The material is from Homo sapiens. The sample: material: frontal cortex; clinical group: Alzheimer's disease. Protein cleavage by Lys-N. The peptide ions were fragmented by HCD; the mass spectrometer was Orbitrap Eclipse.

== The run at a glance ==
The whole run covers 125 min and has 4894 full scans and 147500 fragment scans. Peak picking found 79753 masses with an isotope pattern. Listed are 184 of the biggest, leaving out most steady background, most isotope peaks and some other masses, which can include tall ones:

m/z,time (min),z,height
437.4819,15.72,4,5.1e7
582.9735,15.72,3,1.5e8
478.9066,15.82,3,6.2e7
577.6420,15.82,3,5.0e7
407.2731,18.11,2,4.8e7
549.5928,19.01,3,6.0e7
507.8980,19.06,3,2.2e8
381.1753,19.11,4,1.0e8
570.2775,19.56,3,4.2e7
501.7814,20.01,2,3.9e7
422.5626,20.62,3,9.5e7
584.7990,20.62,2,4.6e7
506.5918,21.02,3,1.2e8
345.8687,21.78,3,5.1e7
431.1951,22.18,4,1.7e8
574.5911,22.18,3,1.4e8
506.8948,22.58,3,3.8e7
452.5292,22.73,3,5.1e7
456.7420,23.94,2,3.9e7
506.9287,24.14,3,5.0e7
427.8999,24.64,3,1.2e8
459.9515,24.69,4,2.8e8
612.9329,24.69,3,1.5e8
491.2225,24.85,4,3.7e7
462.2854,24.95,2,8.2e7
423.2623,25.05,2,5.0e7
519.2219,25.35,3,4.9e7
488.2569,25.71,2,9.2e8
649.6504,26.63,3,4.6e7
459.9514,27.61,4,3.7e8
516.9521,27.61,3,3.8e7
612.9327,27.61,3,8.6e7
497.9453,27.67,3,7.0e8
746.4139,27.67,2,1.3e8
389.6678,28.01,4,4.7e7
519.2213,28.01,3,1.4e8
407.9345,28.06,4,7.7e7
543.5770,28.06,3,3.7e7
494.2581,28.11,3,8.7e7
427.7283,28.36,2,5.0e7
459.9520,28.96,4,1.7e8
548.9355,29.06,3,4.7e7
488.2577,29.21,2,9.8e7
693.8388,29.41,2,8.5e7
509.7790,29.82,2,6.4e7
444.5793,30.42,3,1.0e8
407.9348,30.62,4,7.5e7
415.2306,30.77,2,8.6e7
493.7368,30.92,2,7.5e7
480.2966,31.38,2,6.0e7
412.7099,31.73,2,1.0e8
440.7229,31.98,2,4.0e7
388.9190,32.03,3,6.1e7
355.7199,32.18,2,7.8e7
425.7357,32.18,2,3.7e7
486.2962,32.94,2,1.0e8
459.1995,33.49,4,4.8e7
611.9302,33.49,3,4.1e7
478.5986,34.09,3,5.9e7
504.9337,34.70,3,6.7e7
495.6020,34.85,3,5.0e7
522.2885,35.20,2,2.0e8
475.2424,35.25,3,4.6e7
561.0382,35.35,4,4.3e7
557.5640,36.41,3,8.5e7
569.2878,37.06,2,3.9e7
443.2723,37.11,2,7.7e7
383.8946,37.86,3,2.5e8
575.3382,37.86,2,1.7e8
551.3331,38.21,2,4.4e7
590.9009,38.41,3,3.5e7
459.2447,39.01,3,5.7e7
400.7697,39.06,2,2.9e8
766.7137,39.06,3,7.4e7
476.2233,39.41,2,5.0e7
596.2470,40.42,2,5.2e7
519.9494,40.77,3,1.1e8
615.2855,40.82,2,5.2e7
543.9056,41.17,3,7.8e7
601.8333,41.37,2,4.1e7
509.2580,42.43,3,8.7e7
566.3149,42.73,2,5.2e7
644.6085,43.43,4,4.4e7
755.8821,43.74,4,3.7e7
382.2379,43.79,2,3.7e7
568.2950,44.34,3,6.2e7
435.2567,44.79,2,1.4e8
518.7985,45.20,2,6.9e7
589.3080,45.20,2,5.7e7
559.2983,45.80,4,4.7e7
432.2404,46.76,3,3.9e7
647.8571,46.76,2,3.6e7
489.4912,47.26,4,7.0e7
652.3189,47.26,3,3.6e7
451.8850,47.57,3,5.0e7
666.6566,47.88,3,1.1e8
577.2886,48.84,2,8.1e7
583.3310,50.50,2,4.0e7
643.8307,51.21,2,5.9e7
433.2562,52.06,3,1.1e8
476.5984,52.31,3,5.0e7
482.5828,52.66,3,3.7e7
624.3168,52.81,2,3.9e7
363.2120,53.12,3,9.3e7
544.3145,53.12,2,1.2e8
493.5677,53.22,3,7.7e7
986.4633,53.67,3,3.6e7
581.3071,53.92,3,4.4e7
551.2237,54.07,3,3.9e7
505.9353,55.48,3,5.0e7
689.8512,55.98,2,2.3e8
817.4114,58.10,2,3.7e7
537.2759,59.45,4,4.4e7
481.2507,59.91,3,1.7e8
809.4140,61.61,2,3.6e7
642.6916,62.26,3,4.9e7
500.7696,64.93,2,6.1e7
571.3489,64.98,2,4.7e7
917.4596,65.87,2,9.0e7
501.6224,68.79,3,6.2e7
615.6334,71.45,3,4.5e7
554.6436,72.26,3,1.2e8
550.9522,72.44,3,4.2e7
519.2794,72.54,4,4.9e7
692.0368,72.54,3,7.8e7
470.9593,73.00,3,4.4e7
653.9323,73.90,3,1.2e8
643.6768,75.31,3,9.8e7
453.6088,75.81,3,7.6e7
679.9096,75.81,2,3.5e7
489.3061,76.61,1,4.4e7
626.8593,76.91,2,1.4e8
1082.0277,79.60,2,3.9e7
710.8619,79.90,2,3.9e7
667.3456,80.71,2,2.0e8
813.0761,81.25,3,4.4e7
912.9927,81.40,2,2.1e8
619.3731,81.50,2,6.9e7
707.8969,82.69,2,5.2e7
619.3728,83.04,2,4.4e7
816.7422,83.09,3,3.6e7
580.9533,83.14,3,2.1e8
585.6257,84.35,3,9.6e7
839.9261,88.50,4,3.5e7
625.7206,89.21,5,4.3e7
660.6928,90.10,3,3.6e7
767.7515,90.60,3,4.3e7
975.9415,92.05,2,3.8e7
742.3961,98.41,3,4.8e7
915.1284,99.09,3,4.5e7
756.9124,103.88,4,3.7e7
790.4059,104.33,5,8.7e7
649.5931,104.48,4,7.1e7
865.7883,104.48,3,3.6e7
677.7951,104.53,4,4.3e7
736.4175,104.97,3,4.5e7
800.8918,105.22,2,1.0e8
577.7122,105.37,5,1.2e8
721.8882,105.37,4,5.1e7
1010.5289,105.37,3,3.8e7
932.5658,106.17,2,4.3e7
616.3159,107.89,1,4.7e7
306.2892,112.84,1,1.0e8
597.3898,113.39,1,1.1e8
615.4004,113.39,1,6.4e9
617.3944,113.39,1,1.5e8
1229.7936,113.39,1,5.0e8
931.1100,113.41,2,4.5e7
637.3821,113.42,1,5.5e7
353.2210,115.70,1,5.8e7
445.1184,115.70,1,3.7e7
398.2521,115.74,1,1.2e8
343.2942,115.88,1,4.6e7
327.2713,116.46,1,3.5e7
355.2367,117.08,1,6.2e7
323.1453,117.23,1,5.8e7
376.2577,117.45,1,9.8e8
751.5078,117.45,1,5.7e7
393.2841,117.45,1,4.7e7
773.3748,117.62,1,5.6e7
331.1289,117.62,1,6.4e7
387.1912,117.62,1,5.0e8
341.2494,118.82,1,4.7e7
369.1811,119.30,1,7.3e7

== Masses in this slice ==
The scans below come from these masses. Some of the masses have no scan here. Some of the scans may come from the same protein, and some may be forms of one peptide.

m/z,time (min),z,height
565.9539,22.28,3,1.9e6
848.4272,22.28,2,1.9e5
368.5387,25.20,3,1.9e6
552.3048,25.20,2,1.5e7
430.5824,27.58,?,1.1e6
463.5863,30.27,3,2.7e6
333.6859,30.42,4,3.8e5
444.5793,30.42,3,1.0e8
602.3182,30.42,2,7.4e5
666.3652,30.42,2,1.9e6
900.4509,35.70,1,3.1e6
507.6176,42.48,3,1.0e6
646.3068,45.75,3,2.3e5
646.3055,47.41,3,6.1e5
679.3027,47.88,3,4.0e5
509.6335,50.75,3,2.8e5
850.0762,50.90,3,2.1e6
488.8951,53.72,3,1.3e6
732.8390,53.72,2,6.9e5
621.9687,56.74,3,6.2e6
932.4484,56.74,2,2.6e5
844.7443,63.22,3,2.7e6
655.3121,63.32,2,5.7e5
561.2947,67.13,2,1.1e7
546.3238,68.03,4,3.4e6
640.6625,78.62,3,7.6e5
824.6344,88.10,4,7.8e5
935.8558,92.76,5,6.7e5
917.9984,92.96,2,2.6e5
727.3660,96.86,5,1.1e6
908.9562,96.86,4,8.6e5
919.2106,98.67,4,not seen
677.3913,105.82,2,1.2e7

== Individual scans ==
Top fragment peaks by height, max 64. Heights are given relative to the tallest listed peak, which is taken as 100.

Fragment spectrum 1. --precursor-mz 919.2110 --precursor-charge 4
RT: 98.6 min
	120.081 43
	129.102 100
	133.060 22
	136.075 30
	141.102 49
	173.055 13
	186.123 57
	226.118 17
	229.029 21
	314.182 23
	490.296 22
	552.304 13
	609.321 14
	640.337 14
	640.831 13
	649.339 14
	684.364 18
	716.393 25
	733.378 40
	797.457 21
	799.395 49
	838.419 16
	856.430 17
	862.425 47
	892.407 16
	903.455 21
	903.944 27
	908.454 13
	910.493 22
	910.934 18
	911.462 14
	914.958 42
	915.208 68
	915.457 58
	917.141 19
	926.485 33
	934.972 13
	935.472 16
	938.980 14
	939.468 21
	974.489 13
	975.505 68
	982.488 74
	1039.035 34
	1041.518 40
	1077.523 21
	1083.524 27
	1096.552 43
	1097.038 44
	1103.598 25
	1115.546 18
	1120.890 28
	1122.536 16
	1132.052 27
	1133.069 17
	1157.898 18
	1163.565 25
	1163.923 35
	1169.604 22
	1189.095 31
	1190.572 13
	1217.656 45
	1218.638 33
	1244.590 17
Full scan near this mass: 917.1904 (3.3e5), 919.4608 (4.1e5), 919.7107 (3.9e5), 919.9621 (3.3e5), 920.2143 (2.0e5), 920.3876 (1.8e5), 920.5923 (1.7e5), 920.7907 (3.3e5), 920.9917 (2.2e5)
Candidate peptides:
- [+57.0215]-KQLQELEDKQNADISAMQDTINKLENELRTT [40%]
- K[+57.0215]QLQELEDKQNADISAMQDTINKLENELRTT [40%]
These differ only in where the modification sits.
From: Neurofilament light polypeptide (NEFL, P07196), if the peptide is right
What each peak is, assuming the first: 982.49 [y17^2] | 915.21 [parent-NH3^4 M+1] | 975.51 [y8] | 915.46 [parent-NH3^4 M+2] | 186.12 [b1] | 799.40 [b13^2] | 862.43 [y7] | 1217.66 [y10] | 1096.55 [y19^2] | 914.96 [parent-NH3^4] | 733.38 [y6] | 1041.52 [b8] | 1039.04 [y18^2] | 926.49 [b7] | 1189.10 [y21^2] | 1120.89 [y29^3] | 1132.05 [y20^2] | 1163.57 [y30^3] | 1103.60 [y9] | 716.39 [y12^2] | 314.18 [b2] | 1169.60 [b9] | 490.30 [y4] | 903.46 [y15^2] | 797.46 [b6] | 684.36 [b5] | 1244.59 [y22-NH3^2] | 935.47 [b16^2 M+1] | 609.32 [y10^2] | 649.34 [b10^2] | 938.98 [y16^2] | 640.34 [b10-H2O^2] | 640.83 [b10-NH3^2] | 552.30 [y9^2] | 934.97 [b16^2]

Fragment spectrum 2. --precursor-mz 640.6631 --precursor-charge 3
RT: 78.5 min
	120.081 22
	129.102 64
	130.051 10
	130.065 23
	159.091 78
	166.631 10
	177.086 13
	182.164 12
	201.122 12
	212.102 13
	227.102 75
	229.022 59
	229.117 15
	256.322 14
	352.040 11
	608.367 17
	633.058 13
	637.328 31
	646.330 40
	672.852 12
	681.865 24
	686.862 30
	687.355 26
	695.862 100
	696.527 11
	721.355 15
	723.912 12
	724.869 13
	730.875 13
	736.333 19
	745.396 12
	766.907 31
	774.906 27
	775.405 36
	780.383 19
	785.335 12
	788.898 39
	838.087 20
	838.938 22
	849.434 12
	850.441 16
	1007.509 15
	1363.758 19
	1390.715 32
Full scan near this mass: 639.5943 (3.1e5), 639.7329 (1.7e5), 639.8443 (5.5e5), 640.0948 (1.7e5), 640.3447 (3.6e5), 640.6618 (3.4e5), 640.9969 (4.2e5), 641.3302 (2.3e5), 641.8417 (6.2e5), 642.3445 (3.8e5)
Candidate peptides:
- KGWFGARVTNSSVWVEP [90%]
From: F-box only protein 2 (FBXO2, Q9UK22)
What each peak is: 695.86 [b13^2] | 159.09 [immonium W] | 227.10 [y2-H2O] | 646.33 [b12^2] | 788.90 [b14^2] | 775.41 [y14^2 M+1] | 1390.72 [b13] | 637.33 [y11^2] | 686.86 [b13-H2O^2] | 774.91 [y14^2] | 687.36 [b13-NH3^2] | 120.08 [immonium F] | 780.38 [b14-NH3^2] | 229.12 [int. VE] | 672.85 [y12^2] | 201.12 [int. VT]

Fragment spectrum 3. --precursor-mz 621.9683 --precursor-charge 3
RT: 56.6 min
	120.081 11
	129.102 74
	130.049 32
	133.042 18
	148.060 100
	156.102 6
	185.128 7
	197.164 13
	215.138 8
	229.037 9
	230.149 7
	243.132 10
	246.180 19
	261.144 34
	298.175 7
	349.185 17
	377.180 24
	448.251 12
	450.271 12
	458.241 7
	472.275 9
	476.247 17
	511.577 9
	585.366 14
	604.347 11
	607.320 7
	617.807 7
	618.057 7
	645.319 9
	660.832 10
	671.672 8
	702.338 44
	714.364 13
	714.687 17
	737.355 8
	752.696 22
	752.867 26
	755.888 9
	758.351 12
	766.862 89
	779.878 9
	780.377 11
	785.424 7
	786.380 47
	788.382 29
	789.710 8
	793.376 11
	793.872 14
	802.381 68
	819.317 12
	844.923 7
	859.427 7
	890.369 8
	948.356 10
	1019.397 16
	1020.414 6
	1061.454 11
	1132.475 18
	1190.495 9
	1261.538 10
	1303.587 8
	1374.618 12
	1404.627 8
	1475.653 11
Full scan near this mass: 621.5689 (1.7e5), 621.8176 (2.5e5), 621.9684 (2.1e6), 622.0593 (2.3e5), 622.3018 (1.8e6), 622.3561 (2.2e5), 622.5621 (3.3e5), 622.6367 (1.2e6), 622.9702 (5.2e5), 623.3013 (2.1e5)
Candidate peptides:
- KTLEIEAC[+57.0215]RGMNEALE [99%]
From: Neurofilament light polypeptide (NEFL, P07196)
What each peak is: 148.06 [y1] | 766.86 [b13^2] | 802.38 [b14^2] | 702.34 [b12^2] | 261.14 [y2] | 130.05 [y1-H2O] | 1132.48 [y10-H2O] | 133.04 [immonium C(cam)] | 793.87 [b14-NH3^2] | 758.35 [b13-NH3^2] | 1374.62 [y12-H2O] | 793.38 [b14-H2O^2] | 1061.45 [y9-H2O] | 243.13 [y2-H2O] | 1261.54 [y11-H2O] | 472.28 [b4] | 645.32 [b11^2] | 215.14 [int. TL] | 230.15 [b2] | 185.13 [int. AL]

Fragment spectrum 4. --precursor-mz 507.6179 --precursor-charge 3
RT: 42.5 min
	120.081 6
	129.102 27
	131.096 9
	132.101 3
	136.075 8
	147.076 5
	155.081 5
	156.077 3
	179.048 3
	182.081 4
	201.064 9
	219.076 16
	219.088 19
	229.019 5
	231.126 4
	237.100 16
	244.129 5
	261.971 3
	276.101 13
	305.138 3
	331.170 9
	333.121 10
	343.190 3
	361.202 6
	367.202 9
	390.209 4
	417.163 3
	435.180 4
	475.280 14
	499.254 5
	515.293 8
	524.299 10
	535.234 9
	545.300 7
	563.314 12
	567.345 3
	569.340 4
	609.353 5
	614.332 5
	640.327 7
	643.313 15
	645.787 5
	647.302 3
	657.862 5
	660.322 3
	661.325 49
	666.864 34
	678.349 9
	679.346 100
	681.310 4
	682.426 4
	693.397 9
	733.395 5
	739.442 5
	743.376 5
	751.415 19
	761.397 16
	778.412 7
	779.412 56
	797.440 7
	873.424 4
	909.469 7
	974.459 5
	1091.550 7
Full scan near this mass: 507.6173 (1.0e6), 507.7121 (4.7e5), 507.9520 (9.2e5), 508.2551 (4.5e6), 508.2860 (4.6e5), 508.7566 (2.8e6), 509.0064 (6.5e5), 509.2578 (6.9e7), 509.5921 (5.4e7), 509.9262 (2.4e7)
Candidate peptides:
- KIKGEHPGLSIGDVA [90%]
From: High mobility group protein B1 (HMGB1, P09429) (or a close relative)
What each peak is: 666.86 [b13^2] | 524.30 [b10^2] | 693.40 [b6] | 515.29 [b10-H2O^2] | 640.33 [y13^2] | 657.86 [b13-H2O^2] | 609.35 [b12^2]

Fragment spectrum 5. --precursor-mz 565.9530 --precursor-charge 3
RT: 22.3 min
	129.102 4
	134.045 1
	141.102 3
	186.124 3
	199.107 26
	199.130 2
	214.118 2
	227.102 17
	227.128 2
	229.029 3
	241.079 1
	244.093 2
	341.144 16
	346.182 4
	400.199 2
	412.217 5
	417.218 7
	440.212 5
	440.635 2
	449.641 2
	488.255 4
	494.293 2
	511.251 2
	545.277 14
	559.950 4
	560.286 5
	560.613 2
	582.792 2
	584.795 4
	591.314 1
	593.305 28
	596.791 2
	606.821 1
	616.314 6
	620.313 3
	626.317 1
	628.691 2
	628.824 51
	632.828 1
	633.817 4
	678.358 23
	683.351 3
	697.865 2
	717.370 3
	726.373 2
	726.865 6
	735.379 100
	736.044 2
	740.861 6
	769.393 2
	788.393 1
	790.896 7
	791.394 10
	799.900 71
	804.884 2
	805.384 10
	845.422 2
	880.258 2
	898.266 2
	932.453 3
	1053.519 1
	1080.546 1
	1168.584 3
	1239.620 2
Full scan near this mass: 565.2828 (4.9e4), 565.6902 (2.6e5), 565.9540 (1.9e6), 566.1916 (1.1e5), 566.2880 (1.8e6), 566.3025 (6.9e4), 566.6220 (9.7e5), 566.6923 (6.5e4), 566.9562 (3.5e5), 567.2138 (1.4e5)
Candidate peptides:
- PENVAPRSGATAGAAGGRG [99%]
From: T-complex protein 1 subunit delta (CCT4, P50991)
What each peak is: 735.38 [y17^2] | 799.90 [y18^2] | 628.82 [y15^2] | 593.31 [y14^2] | 199.11 [a2] | 678.36 [y16^2] | 227.10 [b2] | 341.14 [b3] | 545.28 [y7] | 791.39 [y18-NH3^2] | 790.90 [y18-H2O^2] | 417.22 [y5] | 616.31 [y8] | 726.87 [y17-NH3^2] | 412.22 [a4] | 560.29 [parent-H2O^3 M+1] | 440.21 [b4] | 559.95 [parent-H2O^3] | 346.18 [y4] | 584.80 [y14-NH3^2] | 488.26 [y6] | 1168.58 [y14-NH3] | 186.12 [int. NV-CO] | 932.45 [y12] | 620.31 [y15-NH3^2] | 726.37 [y17-H2O^2] | 845.42 [y11] | 511.25 [b5] | 1239.62 [y15-NH3] | 214.12 [int. NV] | 244.09 [int. EN] | 1080.55 [b11] | 788.39 [y10]

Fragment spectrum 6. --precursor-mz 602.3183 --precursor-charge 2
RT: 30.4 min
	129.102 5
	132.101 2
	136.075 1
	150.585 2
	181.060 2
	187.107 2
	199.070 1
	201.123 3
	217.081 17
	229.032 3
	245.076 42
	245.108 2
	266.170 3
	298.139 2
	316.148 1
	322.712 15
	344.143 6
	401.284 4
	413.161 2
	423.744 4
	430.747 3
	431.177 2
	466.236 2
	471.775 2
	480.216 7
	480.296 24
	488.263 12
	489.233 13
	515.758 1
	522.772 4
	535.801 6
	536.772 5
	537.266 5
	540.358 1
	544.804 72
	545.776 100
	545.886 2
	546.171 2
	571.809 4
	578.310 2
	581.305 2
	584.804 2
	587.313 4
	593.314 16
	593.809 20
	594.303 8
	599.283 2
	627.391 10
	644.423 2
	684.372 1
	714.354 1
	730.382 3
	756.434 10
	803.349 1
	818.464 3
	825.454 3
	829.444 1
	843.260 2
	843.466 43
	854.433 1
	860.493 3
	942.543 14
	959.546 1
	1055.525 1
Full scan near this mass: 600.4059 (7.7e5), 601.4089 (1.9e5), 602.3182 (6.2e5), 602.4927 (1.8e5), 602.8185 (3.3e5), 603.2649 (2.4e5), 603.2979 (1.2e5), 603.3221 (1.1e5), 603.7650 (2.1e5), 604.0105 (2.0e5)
Candidate peptides:
- DEVSESRRLL [99%]
From: Neurofilament light polypeptide (NEFL, P07196)
What each peak is: 544.80 [y9^2] | 843.47 [y7-NH3] | 245.08 [b2] | 593.81 [parent-NH3^2] | 217.08 [a2] | 593.31 [parent-H2O^2] | 322.71 [y5^2] | 942.54 [y8-NH3] | 756.43 [y6-NH3] | 627.39 [y5-NH3] | 344.14 [b3] | 535.80 [y9-H2O^2] | 536.77 [b9^2] | 401.28 [y3] | 860.49 [y7] | 430.75 [y7^2] | 471.78 [y8-NH3^2] | 644.42 [y5] | 187.11 [int. VS] | 132.10 [y1] | 413.16 [b4-H2O] | 431.18 [b4] | 1055.53 [b9-NH3] | 803.35 [b7] | 959.55 [y8] | 316.15 [a3] | 540.36 [y4-NH3]

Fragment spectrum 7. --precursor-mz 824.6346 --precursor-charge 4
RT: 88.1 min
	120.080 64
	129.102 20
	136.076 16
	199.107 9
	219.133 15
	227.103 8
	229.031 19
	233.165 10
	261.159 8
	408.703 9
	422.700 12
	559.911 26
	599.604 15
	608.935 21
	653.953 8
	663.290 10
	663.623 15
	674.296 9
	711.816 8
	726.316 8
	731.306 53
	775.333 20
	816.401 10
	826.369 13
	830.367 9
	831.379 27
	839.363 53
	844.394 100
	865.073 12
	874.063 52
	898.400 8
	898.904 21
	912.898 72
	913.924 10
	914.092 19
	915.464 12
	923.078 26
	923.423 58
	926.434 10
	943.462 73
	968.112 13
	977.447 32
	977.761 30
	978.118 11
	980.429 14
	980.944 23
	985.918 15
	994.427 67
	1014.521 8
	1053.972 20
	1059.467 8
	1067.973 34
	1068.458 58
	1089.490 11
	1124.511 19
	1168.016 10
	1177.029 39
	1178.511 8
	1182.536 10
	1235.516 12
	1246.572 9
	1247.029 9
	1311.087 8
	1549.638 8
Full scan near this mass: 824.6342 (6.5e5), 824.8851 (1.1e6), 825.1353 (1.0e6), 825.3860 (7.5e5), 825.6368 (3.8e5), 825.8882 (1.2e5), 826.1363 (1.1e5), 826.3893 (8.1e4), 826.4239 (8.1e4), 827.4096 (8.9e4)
Candidate peptides:
- KC[+57.0215]QQEGLVPEGGVEEERDHWQQFYFLS [90%]
From: F-box only protein 2 (FBXO2, Q9UK22)
What each peak is: 844.39 [b7] | 943.46 [b8] | 120.08 [immonium F] | 731.31 [b6] | 874.06 [b22^3] | 1177.03 [y19^2] | 977.45 [b24^3] | 831.38 [b21^3] | 923.08 [b23^3] | 136.08 [immonium Y] | 219.13 [y2] | 422.70 [b7^2] | 915.46 [a8] | 1089.49 [b19^2] | 816.40 [a7] | 1182.54 [b20^2] | 1168.02 [y19-H2O^2] | 926.43 [b8-NH3] | 674.30 [b5] | 1246.57 [b21^2]

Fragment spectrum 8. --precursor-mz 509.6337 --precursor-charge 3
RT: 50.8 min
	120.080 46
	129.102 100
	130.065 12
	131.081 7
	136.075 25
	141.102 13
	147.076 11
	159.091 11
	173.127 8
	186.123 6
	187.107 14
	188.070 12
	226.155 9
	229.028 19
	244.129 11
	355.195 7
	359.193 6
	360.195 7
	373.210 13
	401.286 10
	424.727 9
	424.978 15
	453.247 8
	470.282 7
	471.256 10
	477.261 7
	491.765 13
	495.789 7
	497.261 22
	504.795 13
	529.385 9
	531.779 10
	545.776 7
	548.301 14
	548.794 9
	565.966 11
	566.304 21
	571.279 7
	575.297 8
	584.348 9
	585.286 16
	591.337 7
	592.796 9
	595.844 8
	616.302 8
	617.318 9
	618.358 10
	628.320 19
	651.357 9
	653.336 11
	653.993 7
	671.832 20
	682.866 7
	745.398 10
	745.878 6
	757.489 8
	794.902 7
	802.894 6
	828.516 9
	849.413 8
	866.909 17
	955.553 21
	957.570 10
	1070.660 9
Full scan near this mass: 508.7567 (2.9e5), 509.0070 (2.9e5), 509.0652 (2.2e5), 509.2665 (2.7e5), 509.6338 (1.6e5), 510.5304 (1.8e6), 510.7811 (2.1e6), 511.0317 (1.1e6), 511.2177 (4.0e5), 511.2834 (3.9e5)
Candidate peptides:
- KEAQLEAEVKLLR [90%]
From: Golgi-associated PDZ and coiled-coil motif-containing protein (GOPC, Q9HD26)
What each peak is: 957.57 [y8] | 401.29 [y3] | 828.52 [y7] | 529.39 [y4] | 1070.66 [y9] | 757.49 [y6] | 470.28 [y8-H2O^2] | 591.34 [y10-NH3^2]

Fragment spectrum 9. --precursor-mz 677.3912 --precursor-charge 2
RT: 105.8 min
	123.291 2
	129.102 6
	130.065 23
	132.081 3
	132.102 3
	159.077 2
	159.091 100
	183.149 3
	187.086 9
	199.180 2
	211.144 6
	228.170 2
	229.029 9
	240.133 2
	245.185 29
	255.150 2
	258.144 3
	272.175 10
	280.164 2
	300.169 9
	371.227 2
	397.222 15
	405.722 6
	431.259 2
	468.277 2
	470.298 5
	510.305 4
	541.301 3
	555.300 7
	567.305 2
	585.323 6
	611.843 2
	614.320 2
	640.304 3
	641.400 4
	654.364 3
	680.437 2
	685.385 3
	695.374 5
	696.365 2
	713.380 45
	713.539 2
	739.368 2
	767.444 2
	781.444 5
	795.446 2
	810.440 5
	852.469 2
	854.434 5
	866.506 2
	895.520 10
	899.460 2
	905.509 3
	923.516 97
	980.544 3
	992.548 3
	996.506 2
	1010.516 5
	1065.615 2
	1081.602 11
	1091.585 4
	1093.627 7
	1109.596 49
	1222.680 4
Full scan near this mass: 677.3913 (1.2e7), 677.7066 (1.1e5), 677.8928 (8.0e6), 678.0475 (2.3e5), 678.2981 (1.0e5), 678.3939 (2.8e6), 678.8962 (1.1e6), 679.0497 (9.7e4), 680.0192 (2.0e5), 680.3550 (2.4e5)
Candidate peptides:
- KELVDGAPLWLL [99%]
From: F-box only protein 2 (FBXO2, Q9UK22)
What each peak is: 159.09 [immonium W] | 923.52 [b9] | 1109.60 [b10] | 713.38 [b7] | 245.19 [y2] | 397.22 [int. PLW] | 1081.60 [a10] | 272.18 [int. LW-CO] | 895.52 [a9] | 300.17 [int. LW] | 555.30 [b10^2] | 211.14 [int. PL] | 585.32 [b5] | 405.72 [b8^2] | 695.37 [b7-H2O] | 470.30 [b4] | 810.44 [b8] | 510.31 [int. PLWL] | 1091.59 [b10-H2O] | 641.40 [y5] | 1222.68 [b11] | 183.15 [int. PL-CO] | 132.10 [y1] | 685.39 [a7] | 905.51 [b9-H2O] | 258.14 [b2] | 611.84 [b11^2] | 371.23 [b3] | 431.26 [y3] | 240.13 [b2-H2O]

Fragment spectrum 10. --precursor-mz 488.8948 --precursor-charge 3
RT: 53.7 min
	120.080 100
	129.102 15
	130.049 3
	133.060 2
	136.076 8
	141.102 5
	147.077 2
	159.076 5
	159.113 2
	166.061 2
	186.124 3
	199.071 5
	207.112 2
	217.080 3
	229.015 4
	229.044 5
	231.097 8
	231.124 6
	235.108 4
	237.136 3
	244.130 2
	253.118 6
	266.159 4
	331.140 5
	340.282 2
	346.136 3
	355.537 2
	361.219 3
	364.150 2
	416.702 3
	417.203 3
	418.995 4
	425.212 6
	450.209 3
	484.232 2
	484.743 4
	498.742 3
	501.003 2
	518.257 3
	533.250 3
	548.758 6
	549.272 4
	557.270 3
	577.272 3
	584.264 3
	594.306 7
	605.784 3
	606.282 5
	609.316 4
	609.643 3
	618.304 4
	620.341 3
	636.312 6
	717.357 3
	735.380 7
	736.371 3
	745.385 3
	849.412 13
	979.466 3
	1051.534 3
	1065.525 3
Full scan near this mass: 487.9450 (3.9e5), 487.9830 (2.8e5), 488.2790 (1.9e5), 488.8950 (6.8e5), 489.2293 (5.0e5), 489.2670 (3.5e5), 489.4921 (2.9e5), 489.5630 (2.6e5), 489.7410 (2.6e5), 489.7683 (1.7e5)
Candidate peptides:
- KHPDASVNFSEFS [99%]
From: High mobility group protein B1 (HMGB1, P09429)
What each peak is: 120.08 [immonium F] | 849.41 [b8] | 735.38 [b7] | 253.12 [y2] | 636.31 [b6] | 425.21 [b8^2] | 199.07 [int. SE-H2O] | 159.08 [int. AS] | 266.16 [b2] | 235.11 [y2-H2O] | 549.27 [b5] | 618.30 [b6-H2O] | 498.74 [b9^2] | 584.26 [int. PDASVN] | 979.47 [b9-NH3] | 533.25 [b10-H2O^2] | 217.08 [int. SE] | 1065.53 [b10-H2O] | 717.36 [b7-H2O] | 416.70 [b8-NH3^2] | 364.15 [y3-H2O]

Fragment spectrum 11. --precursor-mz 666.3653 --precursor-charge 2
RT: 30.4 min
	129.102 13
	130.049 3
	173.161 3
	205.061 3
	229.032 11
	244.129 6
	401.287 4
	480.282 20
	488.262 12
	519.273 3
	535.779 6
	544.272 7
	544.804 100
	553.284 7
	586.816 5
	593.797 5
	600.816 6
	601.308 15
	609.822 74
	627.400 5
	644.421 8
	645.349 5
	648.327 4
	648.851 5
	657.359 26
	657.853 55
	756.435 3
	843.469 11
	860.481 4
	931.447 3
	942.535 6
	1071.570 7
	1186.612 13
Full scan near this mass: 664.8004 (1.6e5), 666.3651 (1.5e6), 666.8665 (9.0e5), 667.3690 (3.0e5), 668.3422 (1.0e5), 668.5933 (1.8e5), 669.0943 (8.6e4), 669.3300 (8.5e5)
Against scan 6, the neutral mass is about 128.09 Da heavier. The two peak together, so the shorter may have broken off the longer in the ion source. Recurring here: scan 6's y3, y5, y7 and y9^2. Moved by the same mass, divided by the ion's charge: scan 6's b7 to 931.45 (b8 here), b9^2 to 600.82 (b10^2 here).
Candidate peptides:
- KDEVSESRRLL [99%]
From: Neurofilament light polypeptide (NEFL, P07196)
What each peak is: 544.80 [y9^2] | 657.85 [parent-NH3^2] | 657.36 [parent-H2O^2] | 480.28 [y8^2] | 1186.61 [y10-NH3] | 843.47 [y7-NH3] | 644.42 [y5] | 544.27 [b9^2] | 1071.57 [y9-NH3] | 942.54 [y8-NH3] | 244.13 [b2] | 600.82 [b10^2] | 593.80 [y10-NH3^2] | 627.40 [y5-NH3] | 401.29 [y3] | 860.48 [y7] | 931.45 [b8] | 756.44 [y6-NH3]

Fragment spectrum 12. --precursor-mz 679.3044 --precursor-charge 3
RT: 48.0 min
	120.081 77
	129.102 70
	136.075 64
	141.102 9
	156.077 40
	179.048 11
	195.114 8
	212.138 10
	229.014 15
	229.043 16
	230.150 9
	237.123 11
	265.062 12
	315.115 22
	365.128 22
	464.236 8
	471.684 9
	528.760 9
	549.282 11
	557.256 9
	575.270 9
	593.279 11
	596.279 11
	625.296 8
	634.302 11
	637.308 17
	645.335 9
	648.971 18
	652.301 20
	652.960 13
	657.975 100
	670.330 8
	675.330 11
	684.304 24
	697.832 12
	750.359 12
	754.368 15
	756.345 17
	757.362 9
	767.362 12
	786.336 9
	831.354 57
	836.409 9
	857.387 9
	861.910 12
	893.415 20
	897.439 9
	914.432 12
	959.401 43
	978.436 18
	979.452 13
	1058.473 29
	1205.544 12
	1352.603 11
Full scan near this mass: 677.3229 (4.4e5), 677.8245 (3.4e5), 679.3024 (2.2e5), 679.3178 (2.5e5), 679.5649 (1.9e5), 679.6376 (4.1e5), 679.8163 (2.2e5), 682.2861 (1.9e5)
Candidate peptides:
- KM[+15.9949]SSYAFFVQTC[+57.0215]REEH [90%]
From: High mobility group protein B1 (HMGB1, P09429) (or a close relative)
What each peak is: 657.98 [parent-CH4SO^3] | 120.08 [immonium F] | 136.08 [immonium Y] | 831.35 [b7] | 959.40 [y7] | 156.08 [y1] | 1058.47 [y8] | 684.30 [b6] | 978.44 [b8] | 1205.54 [b10] | 1352.60 [y10] | 212.14 [b2-CH4SO] | 471.68 [y7-NH3^2]

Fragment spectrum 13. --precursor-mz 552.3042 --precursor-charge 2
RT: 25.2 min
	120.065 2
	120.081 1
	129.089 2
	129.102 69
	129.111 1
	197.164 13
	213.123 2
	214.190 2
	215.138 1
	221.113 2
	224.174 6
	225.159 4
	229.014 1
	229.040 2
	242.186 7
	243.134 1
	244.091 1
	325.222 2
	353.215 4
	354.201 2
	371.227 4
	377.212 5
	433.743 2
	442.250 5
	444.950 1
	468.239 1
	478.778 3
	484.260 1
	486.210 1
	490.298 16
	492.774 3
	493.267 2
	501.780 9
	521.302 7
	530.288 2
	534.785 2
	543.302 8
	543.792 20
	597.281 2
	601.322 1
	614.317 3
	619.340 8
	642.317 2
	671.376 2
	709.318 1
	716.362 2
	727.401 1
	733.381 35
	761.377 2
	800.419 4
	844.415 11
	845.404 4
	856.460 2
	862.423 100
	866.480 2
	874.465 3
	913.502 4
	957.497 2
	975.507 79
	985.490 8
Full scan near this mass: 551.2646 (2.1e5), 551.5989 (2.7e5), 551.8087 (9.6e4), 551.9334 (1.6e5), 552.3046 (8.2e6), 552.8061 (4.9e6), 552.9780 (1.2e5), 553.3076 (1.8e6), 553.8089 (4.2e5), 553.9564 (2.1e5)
Candidate peptides:
- KLENELRTT [99%]
From: Neurofilament light polypeptide (NEFL, P07196)
What each peak is: 862.42 [y7] | 975.51 [y8] | 733.38 [y6] | 543.79 [parent-NH3^2] | 490.30 [y4] | 844.42 [y7-H2O] | 619.34 [y5] | 543.30 [parent-H2O^2] | 242.19 [b2] | 224.17 [b2-H2O] | 442.25 [b7^2] | 377.21 [y3] | 371.23 [b3] | 845.40 [y7-NH3] | 225.16 [b2-NH3] | 353.22 [b3-H2O] | 614.32 [b5] | 492.77 [b8^2] | 716.36 [y6-NH3] | 433.74 [b7-NH3^2] | 120.07 [y1] | 957.50 [y8-H2O] | 221.11 [y2] | 354.20 [b3-NH3] | 214.19 [a2] | 866.48 [b7-NH3] | 597.28 [b5-NH3] | 727.40 [b6] | 484.26 [b8-NH3^2] | 215.14 [int. LE-CO] | 243.13 [int. LE] | 244.09 [int. EN] | 468.24 [b4-NH3] | 601.32 [y5-H2O]

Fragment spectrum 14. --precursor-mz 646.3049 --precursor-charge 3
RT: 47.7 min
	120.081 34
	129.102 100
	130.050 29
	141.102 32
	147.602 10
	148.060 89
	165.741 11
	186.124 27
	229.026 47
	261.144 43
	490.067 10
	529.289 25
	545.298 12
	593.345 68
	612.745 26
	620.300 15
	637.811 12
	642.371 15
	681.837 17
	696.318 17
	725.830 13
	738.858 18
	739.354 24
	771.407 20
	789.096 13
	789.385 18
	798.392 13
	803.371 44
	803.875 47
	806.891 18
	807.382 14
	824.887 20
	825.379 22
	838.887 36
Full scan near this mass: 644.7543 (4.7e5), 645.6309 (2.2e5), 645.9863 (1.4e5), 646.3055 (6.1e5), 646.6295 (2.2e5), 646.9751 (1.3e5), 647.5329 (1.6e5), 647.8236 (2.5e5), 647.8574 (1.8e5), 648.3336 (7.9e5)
Candidate peptides:
- KTLE[+57.0215]IEAC[+57.0215]RGM[+15.9949]NEALE [15%]
- [+57.0215]-KTLEIEAC[+57.0215]RGM[+15.9949]NEALE [15%]
- K[+57.0215]TLEIEAC[+57.0215]RGM[+15.9949]NEALE [10%]
These differ only in where the modification sits.
From: Neurofilament light polypeptide (NEFL, P07196), if the peptide is right
What each peak is, assuming the first: 148.06 [y1] | 803.88 [b13^2 M+1] | 803.37 [b13^2] | 261.14 [y2] | 838.89 [b14^2] | 130.05 [y1-H2O] | 529.29 [b4] | 739.35 [b12^2 M+1] | 738.86 [b12^2] | 681.84 [b11^2] | 642.37 [b5]

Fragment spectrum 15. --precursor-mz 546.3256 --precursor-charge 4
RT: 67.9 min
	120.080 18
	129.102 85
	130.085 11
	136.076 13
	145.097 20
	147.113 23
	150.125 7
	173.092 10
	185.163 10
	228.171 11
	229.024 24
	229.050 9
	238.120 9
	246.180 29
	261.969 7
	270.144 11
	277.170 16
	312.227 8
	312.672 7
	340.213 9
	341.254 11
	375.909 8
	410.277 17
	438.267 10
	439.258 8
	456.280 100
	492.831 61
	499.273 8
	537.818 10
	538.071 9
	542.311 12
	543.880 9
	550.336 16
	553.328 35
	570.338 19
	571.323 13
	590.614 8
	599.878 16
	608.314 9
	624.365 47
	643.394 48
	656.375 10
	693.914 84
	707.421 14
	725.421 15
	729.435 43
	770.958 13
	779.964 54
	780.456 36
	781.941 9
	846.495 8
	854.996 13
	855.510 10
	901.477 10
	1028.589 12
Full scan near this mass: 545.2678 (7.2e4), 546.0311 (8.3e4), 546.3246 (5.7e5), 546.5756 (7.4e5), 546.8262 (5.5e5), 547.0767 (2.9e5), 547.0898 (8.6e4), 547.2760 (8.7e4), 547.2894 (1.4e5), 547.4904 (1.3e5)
Candidate peptides:
- KVIDPATATSVDLRDIKIVK [99%]
From: T-complex protein 1 subunit delta (CCT4, P50991)
What each peak is: 456.28 [b4] | 129.10 [y1-H2O] | 693.91 [y12^2] | 492.83 [y8^2] | 779.96 [y14^2] | 643.39 [y11^2] | 624.37 [b6] | 729.44 [y13^2] | 553.33 [b5] | 246.18 [y2] | 147.11 [y1] | 145.10 [int. AT-CO] | 277.17 [b5^2] | 599.88 [y10^2] | 725.42 [b7] | 770.96 [y14-H2O^2] | 855.00 [y16-H2O^2] | 542.31 [b11^2] | 228.17 [b2] | 130.09 [y1-NH3] | 341.25 [b3] | 270.14 [int. PAT] | 438.27 [b4-H2O] | 173.09 [int. AT] | 439.26 [b4-NH3]

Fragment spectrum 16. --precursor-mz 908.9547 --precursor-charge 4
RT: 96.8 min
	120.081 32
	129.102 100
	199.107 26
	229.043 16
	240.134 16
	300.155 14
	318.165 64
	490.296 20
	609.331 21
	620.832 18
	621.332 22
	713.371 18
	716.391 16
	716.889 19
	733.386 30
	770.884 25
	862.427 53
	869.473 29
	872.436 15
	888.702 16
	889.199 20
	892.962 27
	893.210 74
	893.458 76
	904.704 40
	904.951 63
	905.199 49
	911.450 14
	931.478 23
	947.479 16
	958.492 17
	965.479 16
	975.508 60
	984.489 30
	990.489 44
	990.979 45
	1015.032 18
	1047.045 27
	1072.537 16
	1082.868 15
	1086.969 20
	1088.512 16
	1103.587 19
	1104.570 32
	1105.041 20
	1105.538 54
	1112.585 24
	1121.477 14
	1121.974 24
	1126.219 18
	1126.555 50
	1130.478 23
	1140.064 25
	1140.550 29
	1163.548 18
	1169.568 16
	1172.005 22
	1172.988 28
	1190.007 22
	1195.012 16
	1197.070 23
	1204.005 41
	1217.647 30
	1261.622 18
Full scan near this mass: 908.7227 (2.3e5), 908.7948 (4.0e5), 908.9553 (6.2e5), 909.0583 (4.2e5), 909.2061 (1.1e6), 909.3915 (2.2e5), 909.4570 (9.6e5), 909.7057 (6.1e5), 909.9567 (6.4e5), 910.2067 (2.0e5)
Compared with scan 13, the neutral mass is about 2529.20 Da heavier. The peaks in common include that scan's y4, y6, y7 and y8.
Candidate peptides:
- KQLQELEDKQNADISAM[+15.9949]QDTINKLENELRTT [99%]
From: Neurofilament light polypeptide (NEFL, P07196)
What each peak is: 893.46 [parent-CH4SO^4 M+2] | 893.21 [parent-CH4SO^4 M+1] | 904.95 [parent-NH3^4 M+1] | 975.51 [y8] | 862.43 [y7] | 1126.56 [y29^3 M+1] | 905.20 [parent-NH3^4 M+2] | 990.49 [y17^2] | 904.70 [parent-NH3^4] | 120.08 [b2-H2O^2] | 1217.65 [y10] | 733.39 [y6] | 984.49 [b8] | 869.47 [b7] | 1047.05 [y18^2] | 892.96 [parent-CH4SO^4] | 770.88 [b13^2] | 1140.06 [y20^2] | 1112.59 [b9] | 1197.07 [y21^2] | 621.33 [b10^2 M+1] | 609.33 [y10^2] | 490.30 [y4] | 716.89 [y12^2 M+1] | 1103.59 [y9] | 1126.22 [y29^3] | 620.83 [b10^2] | 713.37 [b12^2] | 1015.03 [y18-CH4SO^2] | 958.49 [y8-NH3] | 240.13 [b2-NH3] | 1088.51 [y28^3] | 716.39 [y12^2] | 300.16 [int. ADI] | 911.45 [y15^2]

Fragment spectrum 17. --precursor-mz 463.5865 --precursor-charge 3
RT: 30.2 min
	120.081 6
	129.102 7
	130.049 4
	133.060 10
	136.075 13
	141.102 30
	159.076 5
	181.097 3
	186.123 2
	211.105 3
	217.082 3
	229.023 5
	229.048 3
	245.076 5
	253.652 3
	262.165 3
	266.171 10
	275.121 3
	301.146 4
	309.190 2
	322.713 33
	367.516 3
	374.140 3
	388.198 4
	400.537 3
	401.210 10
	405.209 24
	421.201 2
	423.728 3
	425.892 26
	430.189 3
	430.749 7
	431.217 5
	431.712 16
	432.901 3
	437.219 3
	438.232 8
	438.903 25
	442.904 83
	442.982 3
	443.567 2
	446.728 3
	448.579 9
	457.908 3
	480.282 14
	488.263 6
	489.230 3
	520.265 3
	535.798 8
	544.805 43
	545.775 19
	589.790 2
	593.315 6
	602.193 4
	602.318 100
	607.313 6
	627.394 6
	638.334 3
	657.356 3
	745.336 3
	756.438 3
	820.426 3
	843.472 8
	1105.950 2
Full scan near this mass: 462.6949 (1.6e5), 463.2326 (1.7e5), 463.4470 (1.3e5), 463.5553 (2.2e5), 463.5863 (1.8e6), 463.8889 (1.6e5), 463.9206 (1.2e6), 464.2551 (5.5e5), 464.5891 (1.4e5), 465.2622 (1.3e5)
Candidate peptides:
- K[+57.0215]DEVSESRRLL [45%]
- [+57.0215]-KDEVSESRRLL [45%]
These differ only in where the modification sits.
From: Neurofilament light polypeptide (NEFL, P07196)
What each peak is, assuming the first: 602.32 [y10^2] | 544.81 [y9^2] | 322.71 [y5^2] | 480.28 [y8^2] | 843.47 [y7-NH3] | 535.80 [y9-H2O^2] | 430.75 [y7^2] | 627.39 [y5-NH3] | 593.32 [y10-H2O^2] | 301.15 [b2] | 756.44 [y6-NH3] | 457.91 [parent-NH3^3] | 745.34 [b6] | 430.19 [b3]

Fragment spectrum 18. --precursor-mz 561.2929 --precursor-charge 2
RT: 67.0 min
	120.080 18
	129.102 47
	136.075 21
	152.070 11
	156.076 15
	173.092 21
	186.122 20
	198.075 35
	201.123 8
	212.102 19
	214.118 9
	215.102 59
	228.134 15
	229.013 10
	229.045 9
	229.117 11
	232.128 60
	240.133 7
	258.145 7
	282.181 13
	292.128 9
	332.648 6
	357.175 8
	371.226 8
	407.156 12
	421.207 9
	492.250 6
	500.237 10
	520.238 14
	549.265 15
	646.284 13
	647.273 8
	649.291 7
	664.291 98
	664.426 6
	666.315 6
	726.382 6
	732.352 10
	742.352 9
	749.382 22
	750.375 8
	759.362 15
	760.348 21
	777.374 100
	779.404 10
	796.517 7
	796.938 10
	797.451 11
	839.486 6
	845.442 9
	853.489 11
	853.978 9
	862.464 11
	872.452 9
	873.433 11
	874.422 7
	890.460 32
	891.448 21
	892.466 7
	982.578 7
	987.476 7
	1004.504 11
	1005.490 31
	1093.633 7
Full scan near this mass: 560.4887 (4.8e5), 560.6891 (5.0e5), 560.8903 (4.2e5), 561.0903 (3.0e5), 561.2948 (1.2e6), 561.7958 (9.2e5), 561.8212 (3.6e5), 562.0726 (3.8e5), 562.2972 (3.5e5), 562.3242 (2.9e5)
Candidate peptides:
- KEYQDLLNV [99%]
From: Neurofilament light polypeptide (NEFL, P07196)
What each peak is: 777.37 [b6] | 664.29 [b5] | 232.13 [y2] | 215.10 [y2-NH3] | 890.46 [b7] | 749.38 [a6] | 136.08 [immonium Y] | 760.35 [b6-NH3] | 228.13 [int. LN] | 549.27 [b4] | 759.36 [b6-H2O] | 520.24 [int. YQDL] | 646.28 [b5-H2O] | 407.16 [int. YQD] | 873.43 [b7-NH3] | 1004.50 [b8] | 862.46 [a7] | 229.12 [int. DL] | 292.13 [int. YQ] | 421.21 [b3] | 872.45 [b7-H2O] | 214.12 [y2-H2O] | 647.27 [b5-NH3] | 201.12 [int. DL-CO] | 357.18 [int. QDL] | 240.13 [b2-H2O] | 987.48 [b8-NH3] | 258.15 [b2] | 332.65 [b5^2]

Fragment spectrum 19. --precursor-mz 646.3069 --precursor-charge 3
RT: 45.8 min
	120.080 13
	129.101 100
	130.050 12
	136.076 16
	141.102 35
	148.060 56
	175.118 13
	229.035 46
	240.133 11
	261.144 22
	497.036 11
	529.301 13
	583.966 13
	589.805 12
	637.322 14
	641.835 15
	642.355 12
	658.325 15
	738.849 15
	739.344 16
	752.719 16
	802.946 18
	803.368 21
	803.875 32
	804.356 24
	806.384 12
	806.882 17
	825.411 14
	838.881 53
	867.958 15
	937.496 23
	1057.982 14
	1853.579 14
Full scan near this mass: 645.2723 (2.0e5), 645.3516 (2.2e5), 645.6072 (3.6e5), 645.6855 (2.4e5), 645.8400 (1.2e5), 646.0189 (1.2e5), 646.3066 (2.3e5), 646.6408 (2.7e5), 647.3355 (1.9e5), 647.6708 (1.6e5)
Candidate peptides:
- KTLE[+57.0215]IEAC[+57.0215]RGM[+15.9949]NEALE [30%]
From: Neurofilament light polypeptide (NEFL, P07196), if the peptide is right
What each peak is: 148.06 [y1] | 838.88 [b14^2] | 803.88 [b13^2 M+1] | 261.14 [y2] | 803.37 [b13^2] | 738.85 [b12^2] | 529.30 [b4] | 130.05 [y1-H2O]

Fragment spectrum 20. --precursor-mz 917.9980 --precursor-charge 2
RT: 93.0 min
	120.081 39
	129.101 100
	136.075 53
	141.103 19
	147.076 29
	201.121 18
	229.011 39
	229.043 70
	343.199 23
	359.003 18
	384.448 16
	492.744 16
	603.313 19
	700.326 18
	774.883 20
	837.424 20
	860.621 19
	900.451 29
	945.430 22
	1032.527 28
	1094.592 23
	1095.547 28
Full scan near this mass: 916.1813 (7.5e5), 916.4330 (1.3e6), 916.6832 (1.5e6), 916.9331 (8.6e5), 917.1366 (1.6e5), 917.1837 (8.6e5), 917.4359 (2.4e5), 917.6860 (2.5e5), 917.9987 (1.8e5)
Candidate peptides:
- KDVPYPPPLSPAIEAIQ [90%]
From: Prostaglandin reductase 2 (PTGR2, Q8N8N7)
What each peak is: 136.08 [immonium Y] | 147.08 [y1] | 1094.59 [b10] | 343.20 [b3] | 603.31 [b5]

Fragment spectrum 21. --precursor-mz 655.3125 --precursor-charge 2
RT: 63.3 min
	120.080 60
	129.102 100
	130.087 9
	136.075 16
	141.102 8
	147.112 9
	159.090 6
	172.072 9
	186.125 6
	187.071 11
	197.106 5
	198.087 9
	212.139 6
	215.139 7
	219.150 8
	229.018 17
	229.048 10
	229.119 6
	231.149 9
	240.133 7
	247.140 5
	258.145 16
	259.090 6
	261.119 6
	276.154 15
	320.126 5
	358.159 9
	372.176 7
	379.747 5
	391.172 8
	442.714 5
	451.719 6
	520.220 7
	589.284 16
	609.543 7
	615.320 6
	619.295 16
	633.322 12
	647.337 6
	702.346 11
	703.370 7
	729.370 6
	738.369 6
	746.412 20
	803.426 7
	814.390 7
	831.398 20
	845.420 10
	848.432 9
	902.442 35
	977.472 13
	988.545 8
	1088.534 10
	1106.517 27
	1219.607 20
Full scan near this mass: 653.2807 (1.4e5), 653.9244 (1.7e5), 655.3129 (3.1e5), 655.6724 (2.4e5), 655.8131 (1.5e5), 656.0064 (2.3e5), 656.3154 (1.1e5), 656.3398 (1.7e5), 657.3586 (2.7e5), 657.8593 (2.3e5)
Candidate peptides:
- KSNC[+57.0215]VLEAFGNA [90%]
From: Unconventional myosin-Id (MYO1D, O94832)
What each peak is: 120.08 [immonium F] | 902.44 [b8] | 1106.52 [b10] | 831.40 [b7] | 589.28 [b5] | 187.07 [y2-NH3] | 1088.53 [b10-H2O] | 814.39 [b7-NH3] | 261.12 [y3] | 451.72 [b8^2] | 442.71 [b8-H2O^2]

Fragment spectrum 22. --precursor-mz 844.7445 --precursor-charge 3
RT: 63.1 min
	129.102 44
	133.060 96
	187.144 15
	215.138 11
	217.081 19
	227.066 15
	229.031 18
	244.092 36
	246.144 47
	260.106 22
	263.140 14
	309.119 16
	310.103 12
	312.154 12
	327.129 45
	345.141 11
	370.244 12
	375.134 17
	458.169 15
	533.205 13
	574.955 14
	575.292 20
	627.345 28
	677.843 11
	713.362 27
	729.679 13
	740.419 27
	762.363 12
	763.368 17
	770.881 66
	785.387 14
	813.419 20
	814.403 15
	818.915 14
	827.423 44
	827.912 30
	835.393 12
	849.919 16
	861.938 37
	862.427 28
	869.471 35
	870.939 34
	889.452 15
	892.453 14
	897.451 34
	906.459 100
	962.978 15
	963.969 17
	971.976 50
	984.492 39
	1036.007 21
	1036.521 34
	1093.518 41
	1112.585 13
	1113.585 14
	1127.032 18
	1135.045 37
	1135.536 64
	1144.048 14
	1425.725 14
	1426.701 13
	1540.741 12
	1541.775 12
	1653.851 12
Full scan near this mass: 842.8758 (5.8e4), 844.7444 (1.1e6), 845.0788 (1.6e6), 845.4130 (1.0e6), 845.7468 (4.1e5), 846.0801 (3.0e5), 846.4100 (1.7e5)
Relative to scan 16, the neutral mass is about 1100.58 Da lighter. Recurring here: that scan's b7, b8, b9, b12^2 and b13^2.
Candidate peptides:
- KQLQELEDKQNADISAMQDTIN [99%]
From: Neurofilament light polypeptide (NEFL, P07196)
What each peak is: 906.46 [b16^2] | 133.06 [y1] | 770.88 [b13^2] | 1135.54 [b20-NH3^2] | 971.98 [b17^2] | 246.14 [y2] | 327.13 [int. QDT-H2O] | 827.42 [b14^2] | 1093.52 [b19^2] | 984.49 [b8] | 861.94 [b15-H2O^2] | 1135.05 [b20-H2O^2] | 244.09 [int. QD] | 869.47 [b7] | 897.45 [b16-H2O^2] | 870.94 [b15^2] | 627.35 [b5] | 862.43 [b15-NH3^2] | 713.36 [b12^2] | 740.42 [b6] | 260.11 [int. MQ] | 1036.01 [b18^2] | 217.08 [int. DT] | 375.13 [int. MQD] | 187.14 [int. TI-CO] | 962.98 [b17-H2O^2] | 1144.05 [b20^2] | 818.92 [b14-NH3^2] | 1113.59 [b9 M+1] | 1425.73 [b12] | 1112.59 [b9] | 1653.85 [b14] | 762.36 [b13-NH3^2] | 370.24 [b3] | 1540.74 [b13] | 215.14 [int. TI] | 677.84 [b11^2] | 345.14 [int. QDT]

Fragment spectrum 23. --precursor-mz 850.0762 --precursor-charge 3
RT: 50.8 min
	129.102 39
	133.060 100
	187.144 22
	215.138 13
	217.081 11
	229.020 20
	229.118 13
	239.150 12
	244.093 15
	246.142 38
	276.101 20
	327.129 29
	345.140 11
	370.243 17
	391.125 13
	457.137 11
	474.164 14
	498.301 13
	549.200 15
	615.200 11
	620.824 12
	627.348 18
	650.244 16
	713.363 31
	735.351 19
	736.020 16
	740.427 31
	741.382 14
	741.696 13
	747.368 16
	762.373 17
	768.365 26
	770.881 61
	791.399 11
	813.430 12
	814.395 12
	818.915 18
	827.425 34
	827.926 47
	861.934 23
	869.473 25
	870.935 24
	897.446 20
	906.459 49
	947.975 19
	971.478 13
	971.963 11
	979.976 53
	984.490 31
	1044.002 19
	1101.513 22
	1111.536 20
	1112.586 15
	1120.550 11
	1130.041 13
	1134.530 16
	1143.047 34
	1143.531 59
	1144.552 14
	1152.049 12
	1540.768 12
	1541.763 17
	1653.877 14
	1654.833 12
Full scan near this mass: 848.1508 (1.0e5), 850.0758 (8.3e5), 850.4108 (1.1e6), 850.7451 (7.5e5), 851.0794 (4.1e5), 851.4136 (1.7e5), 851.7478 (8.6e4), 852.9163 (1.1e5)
Relative to scan 22, the neutral mass is about 16.00 Da heavier. Recurring here: scan 22's b12^2, b13, b13^2, b14^2, b15^2, b16^2, y1 and y2. Shifted by that mass, divided by the ion's charge: scan 22's b17^2 to 979.98, b18^2 to 1044.00, b19^2 to 1101.51, b20^2 to 1152.05.
Candidate peptides:
- KQLQELEDKQNADISAM[+15.9949]QDTIN [99%]
From: Neurofilament light polypeptide (NEFL, P07196)
What each peak is: 133.06 [y1] | 770.88 [b13^2] | 1143.53 [b20-NH3^2] | 979.98 [b17^2] | 906.46 [b16^2] | 827.93 [b14^2 M+1] | 246.14 [y2] | 1143.05 [b20-H2O^2] | 827.43 [b14^2] | 984.49 [b8] | 740.43 [b6] | 713.36 [b12^2] | 327.13 [int. QDT-H2O] | 869.47 [b7] | 870.94 [b15^2] | 861.93 [b15-H2O^2] | 187.14 [int. TI-CO] | 1101.51 [b19^2] | 897.45 [b16-H2O^2] | 276.10 [int. M[+15.9949]Q] | 1044.00 [b18^2] | 627.35 [b5] | 818.92 [b14-NH3^2] | 370.24 [b3] | 1541.76 [b13 M+1] | 762.37 [b13-NH3^2] | 1112.59 [b9] | 244.09 [int. QD] | 971.48 [b17-NH3^2] | 498.30 [b4] | 229.12 [y2-NH3] | 215.14 [int. TI] | 391.13 [int. M[+15.9949]QD] | 239.15 [b2-H2O] | 1152.05 [b20^2] | 620.82 [b10^2] | 1540.77 [b13] | 345.14 [int. QDT] | 217.08 [int. DT]

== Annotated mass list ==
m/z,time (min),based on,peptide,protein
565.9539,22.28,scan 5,PENVAPRSGATAGAAGGRG,CCT4
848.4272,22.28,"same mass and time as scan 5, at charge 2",PENVAPRSGATAGAAGGRG,CCT4
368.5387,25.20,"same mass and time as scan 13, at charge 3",KLENELRTT,NEFL
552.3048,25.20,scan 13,KLENELRTT,NEFL
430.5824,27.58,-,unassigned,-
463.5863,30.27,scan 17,K[+57.0215]DEVSESRRLL (site uncertain),NEFL
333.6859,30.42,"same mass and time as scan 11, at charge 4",KDEVSESRRLL,NEFL
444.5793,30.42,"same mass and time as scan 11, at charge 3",KDEVSESRRLL,NEFL
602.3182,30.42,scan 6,DEVSESRRLL,NEFL
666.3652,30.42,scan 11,KDEVSESRRLL,NEFL
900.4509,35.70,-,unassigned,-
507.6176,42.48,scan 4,KIKGEHPGLSIGDVA,HMGB1 (or a close relative)
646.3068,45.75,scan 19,KTLE[+57.0215]IEAC[+57.0215]RGM[+15.9949]NEALE (only a guess),"NEFL, if the peptide is right"
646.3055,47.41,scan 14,KTLE[+57.0215]IEAC[+57.0215]RGM[+15.9949]NEALE (only a guess),"NEFL, if the peptide is right"
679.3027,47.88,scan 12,KM[+15.9949]SSYAFFVQTC[+57.0215]REEH,HMGB1 (or a close relative)
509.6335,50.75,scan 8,KEAQLEAEVKLLR,GOPC
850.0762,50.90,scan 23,KQLQELEDKQNADISAM[+15.9949]QDTIN,NEFL
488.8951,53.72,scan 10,KHPDASVNFSEFS,HMGB1
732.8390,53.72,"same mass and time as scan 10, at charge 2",KHPDASVNFSEFS,HMGB1
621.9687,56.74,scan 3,KTLEIEAC[+57.0215]RGMNEALE,NEFL
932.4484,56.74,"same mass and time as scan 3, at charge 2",KTLEIEAC[+57.0215]RGMNEALE,NEFL
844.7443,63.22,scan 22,KQLQELEDKQNADISAMQDTIN,NEFL
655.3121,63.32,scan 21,KSNC[+57.0215]VLEAFGNA,MYO1D
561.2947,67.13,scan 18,KEYQDLLNV,NEFL
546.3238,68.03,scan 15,KVIDPATATSVDLRDIKIVK,CCT4
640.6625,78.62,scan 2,KGWFGARVTNSSVWVEP,FBXO2
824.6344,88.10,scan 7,KC[+57.0215]QQEGLVPEGGVEEERDHWQQFYFLS,FBXO2
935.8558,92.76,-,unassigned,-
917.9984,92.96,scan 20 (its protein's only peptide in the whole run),KDVPYPPPLSPAIEAIQ,PTGR2 (rests on one peptide)
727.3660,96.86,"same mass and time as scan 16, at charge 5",KQLQELEDKQNADISAM[+15.9949]QDTINKLENELRTT,NEFL
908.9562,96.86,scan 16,KQLQELEDKQNADISAM[+15.9949]QDTINKLENELRTT,NEFL
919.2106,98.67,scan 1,[+57.0215]-KQLQELEDKQNADISAMQDTINKLENELRTT (only a guess),"NEFL, if the peptide is right"
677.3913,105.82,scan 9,KELVDGAPLWLL,FBXO2

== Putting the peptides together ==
- Scans 2, 7 and 9: 3 peptides of F-box only protein 2 (FBXO2, Q9UK22). These scans cover residues 79-117 and 280-296 of its 296 residues.
- Scans 3, 6, 11, 13, 16, 17, 18, 22 and 23: 7 peptides of Neurofilament light polypeptide (NEFL, P07196). These scans cover residues 302-312, 315-361 and 370-378 of its 543 residues. Scans 1, 14 and 19 may belong here too.
- Scans 4, 10 and 12: 3 peptides of High mobility group protein B1 (HMGB1, P09429). These scans cover residues 12-27, 30-42 and 112-126 of its 215 residues. 2 of the peptides could also come from a close relative.
- Scans 5 and 15: 2 peptides of T-complex protein 1 subunit delta (CCT4, P50991). These scans cover residues 2-20 and 193-212 of its 539 residues.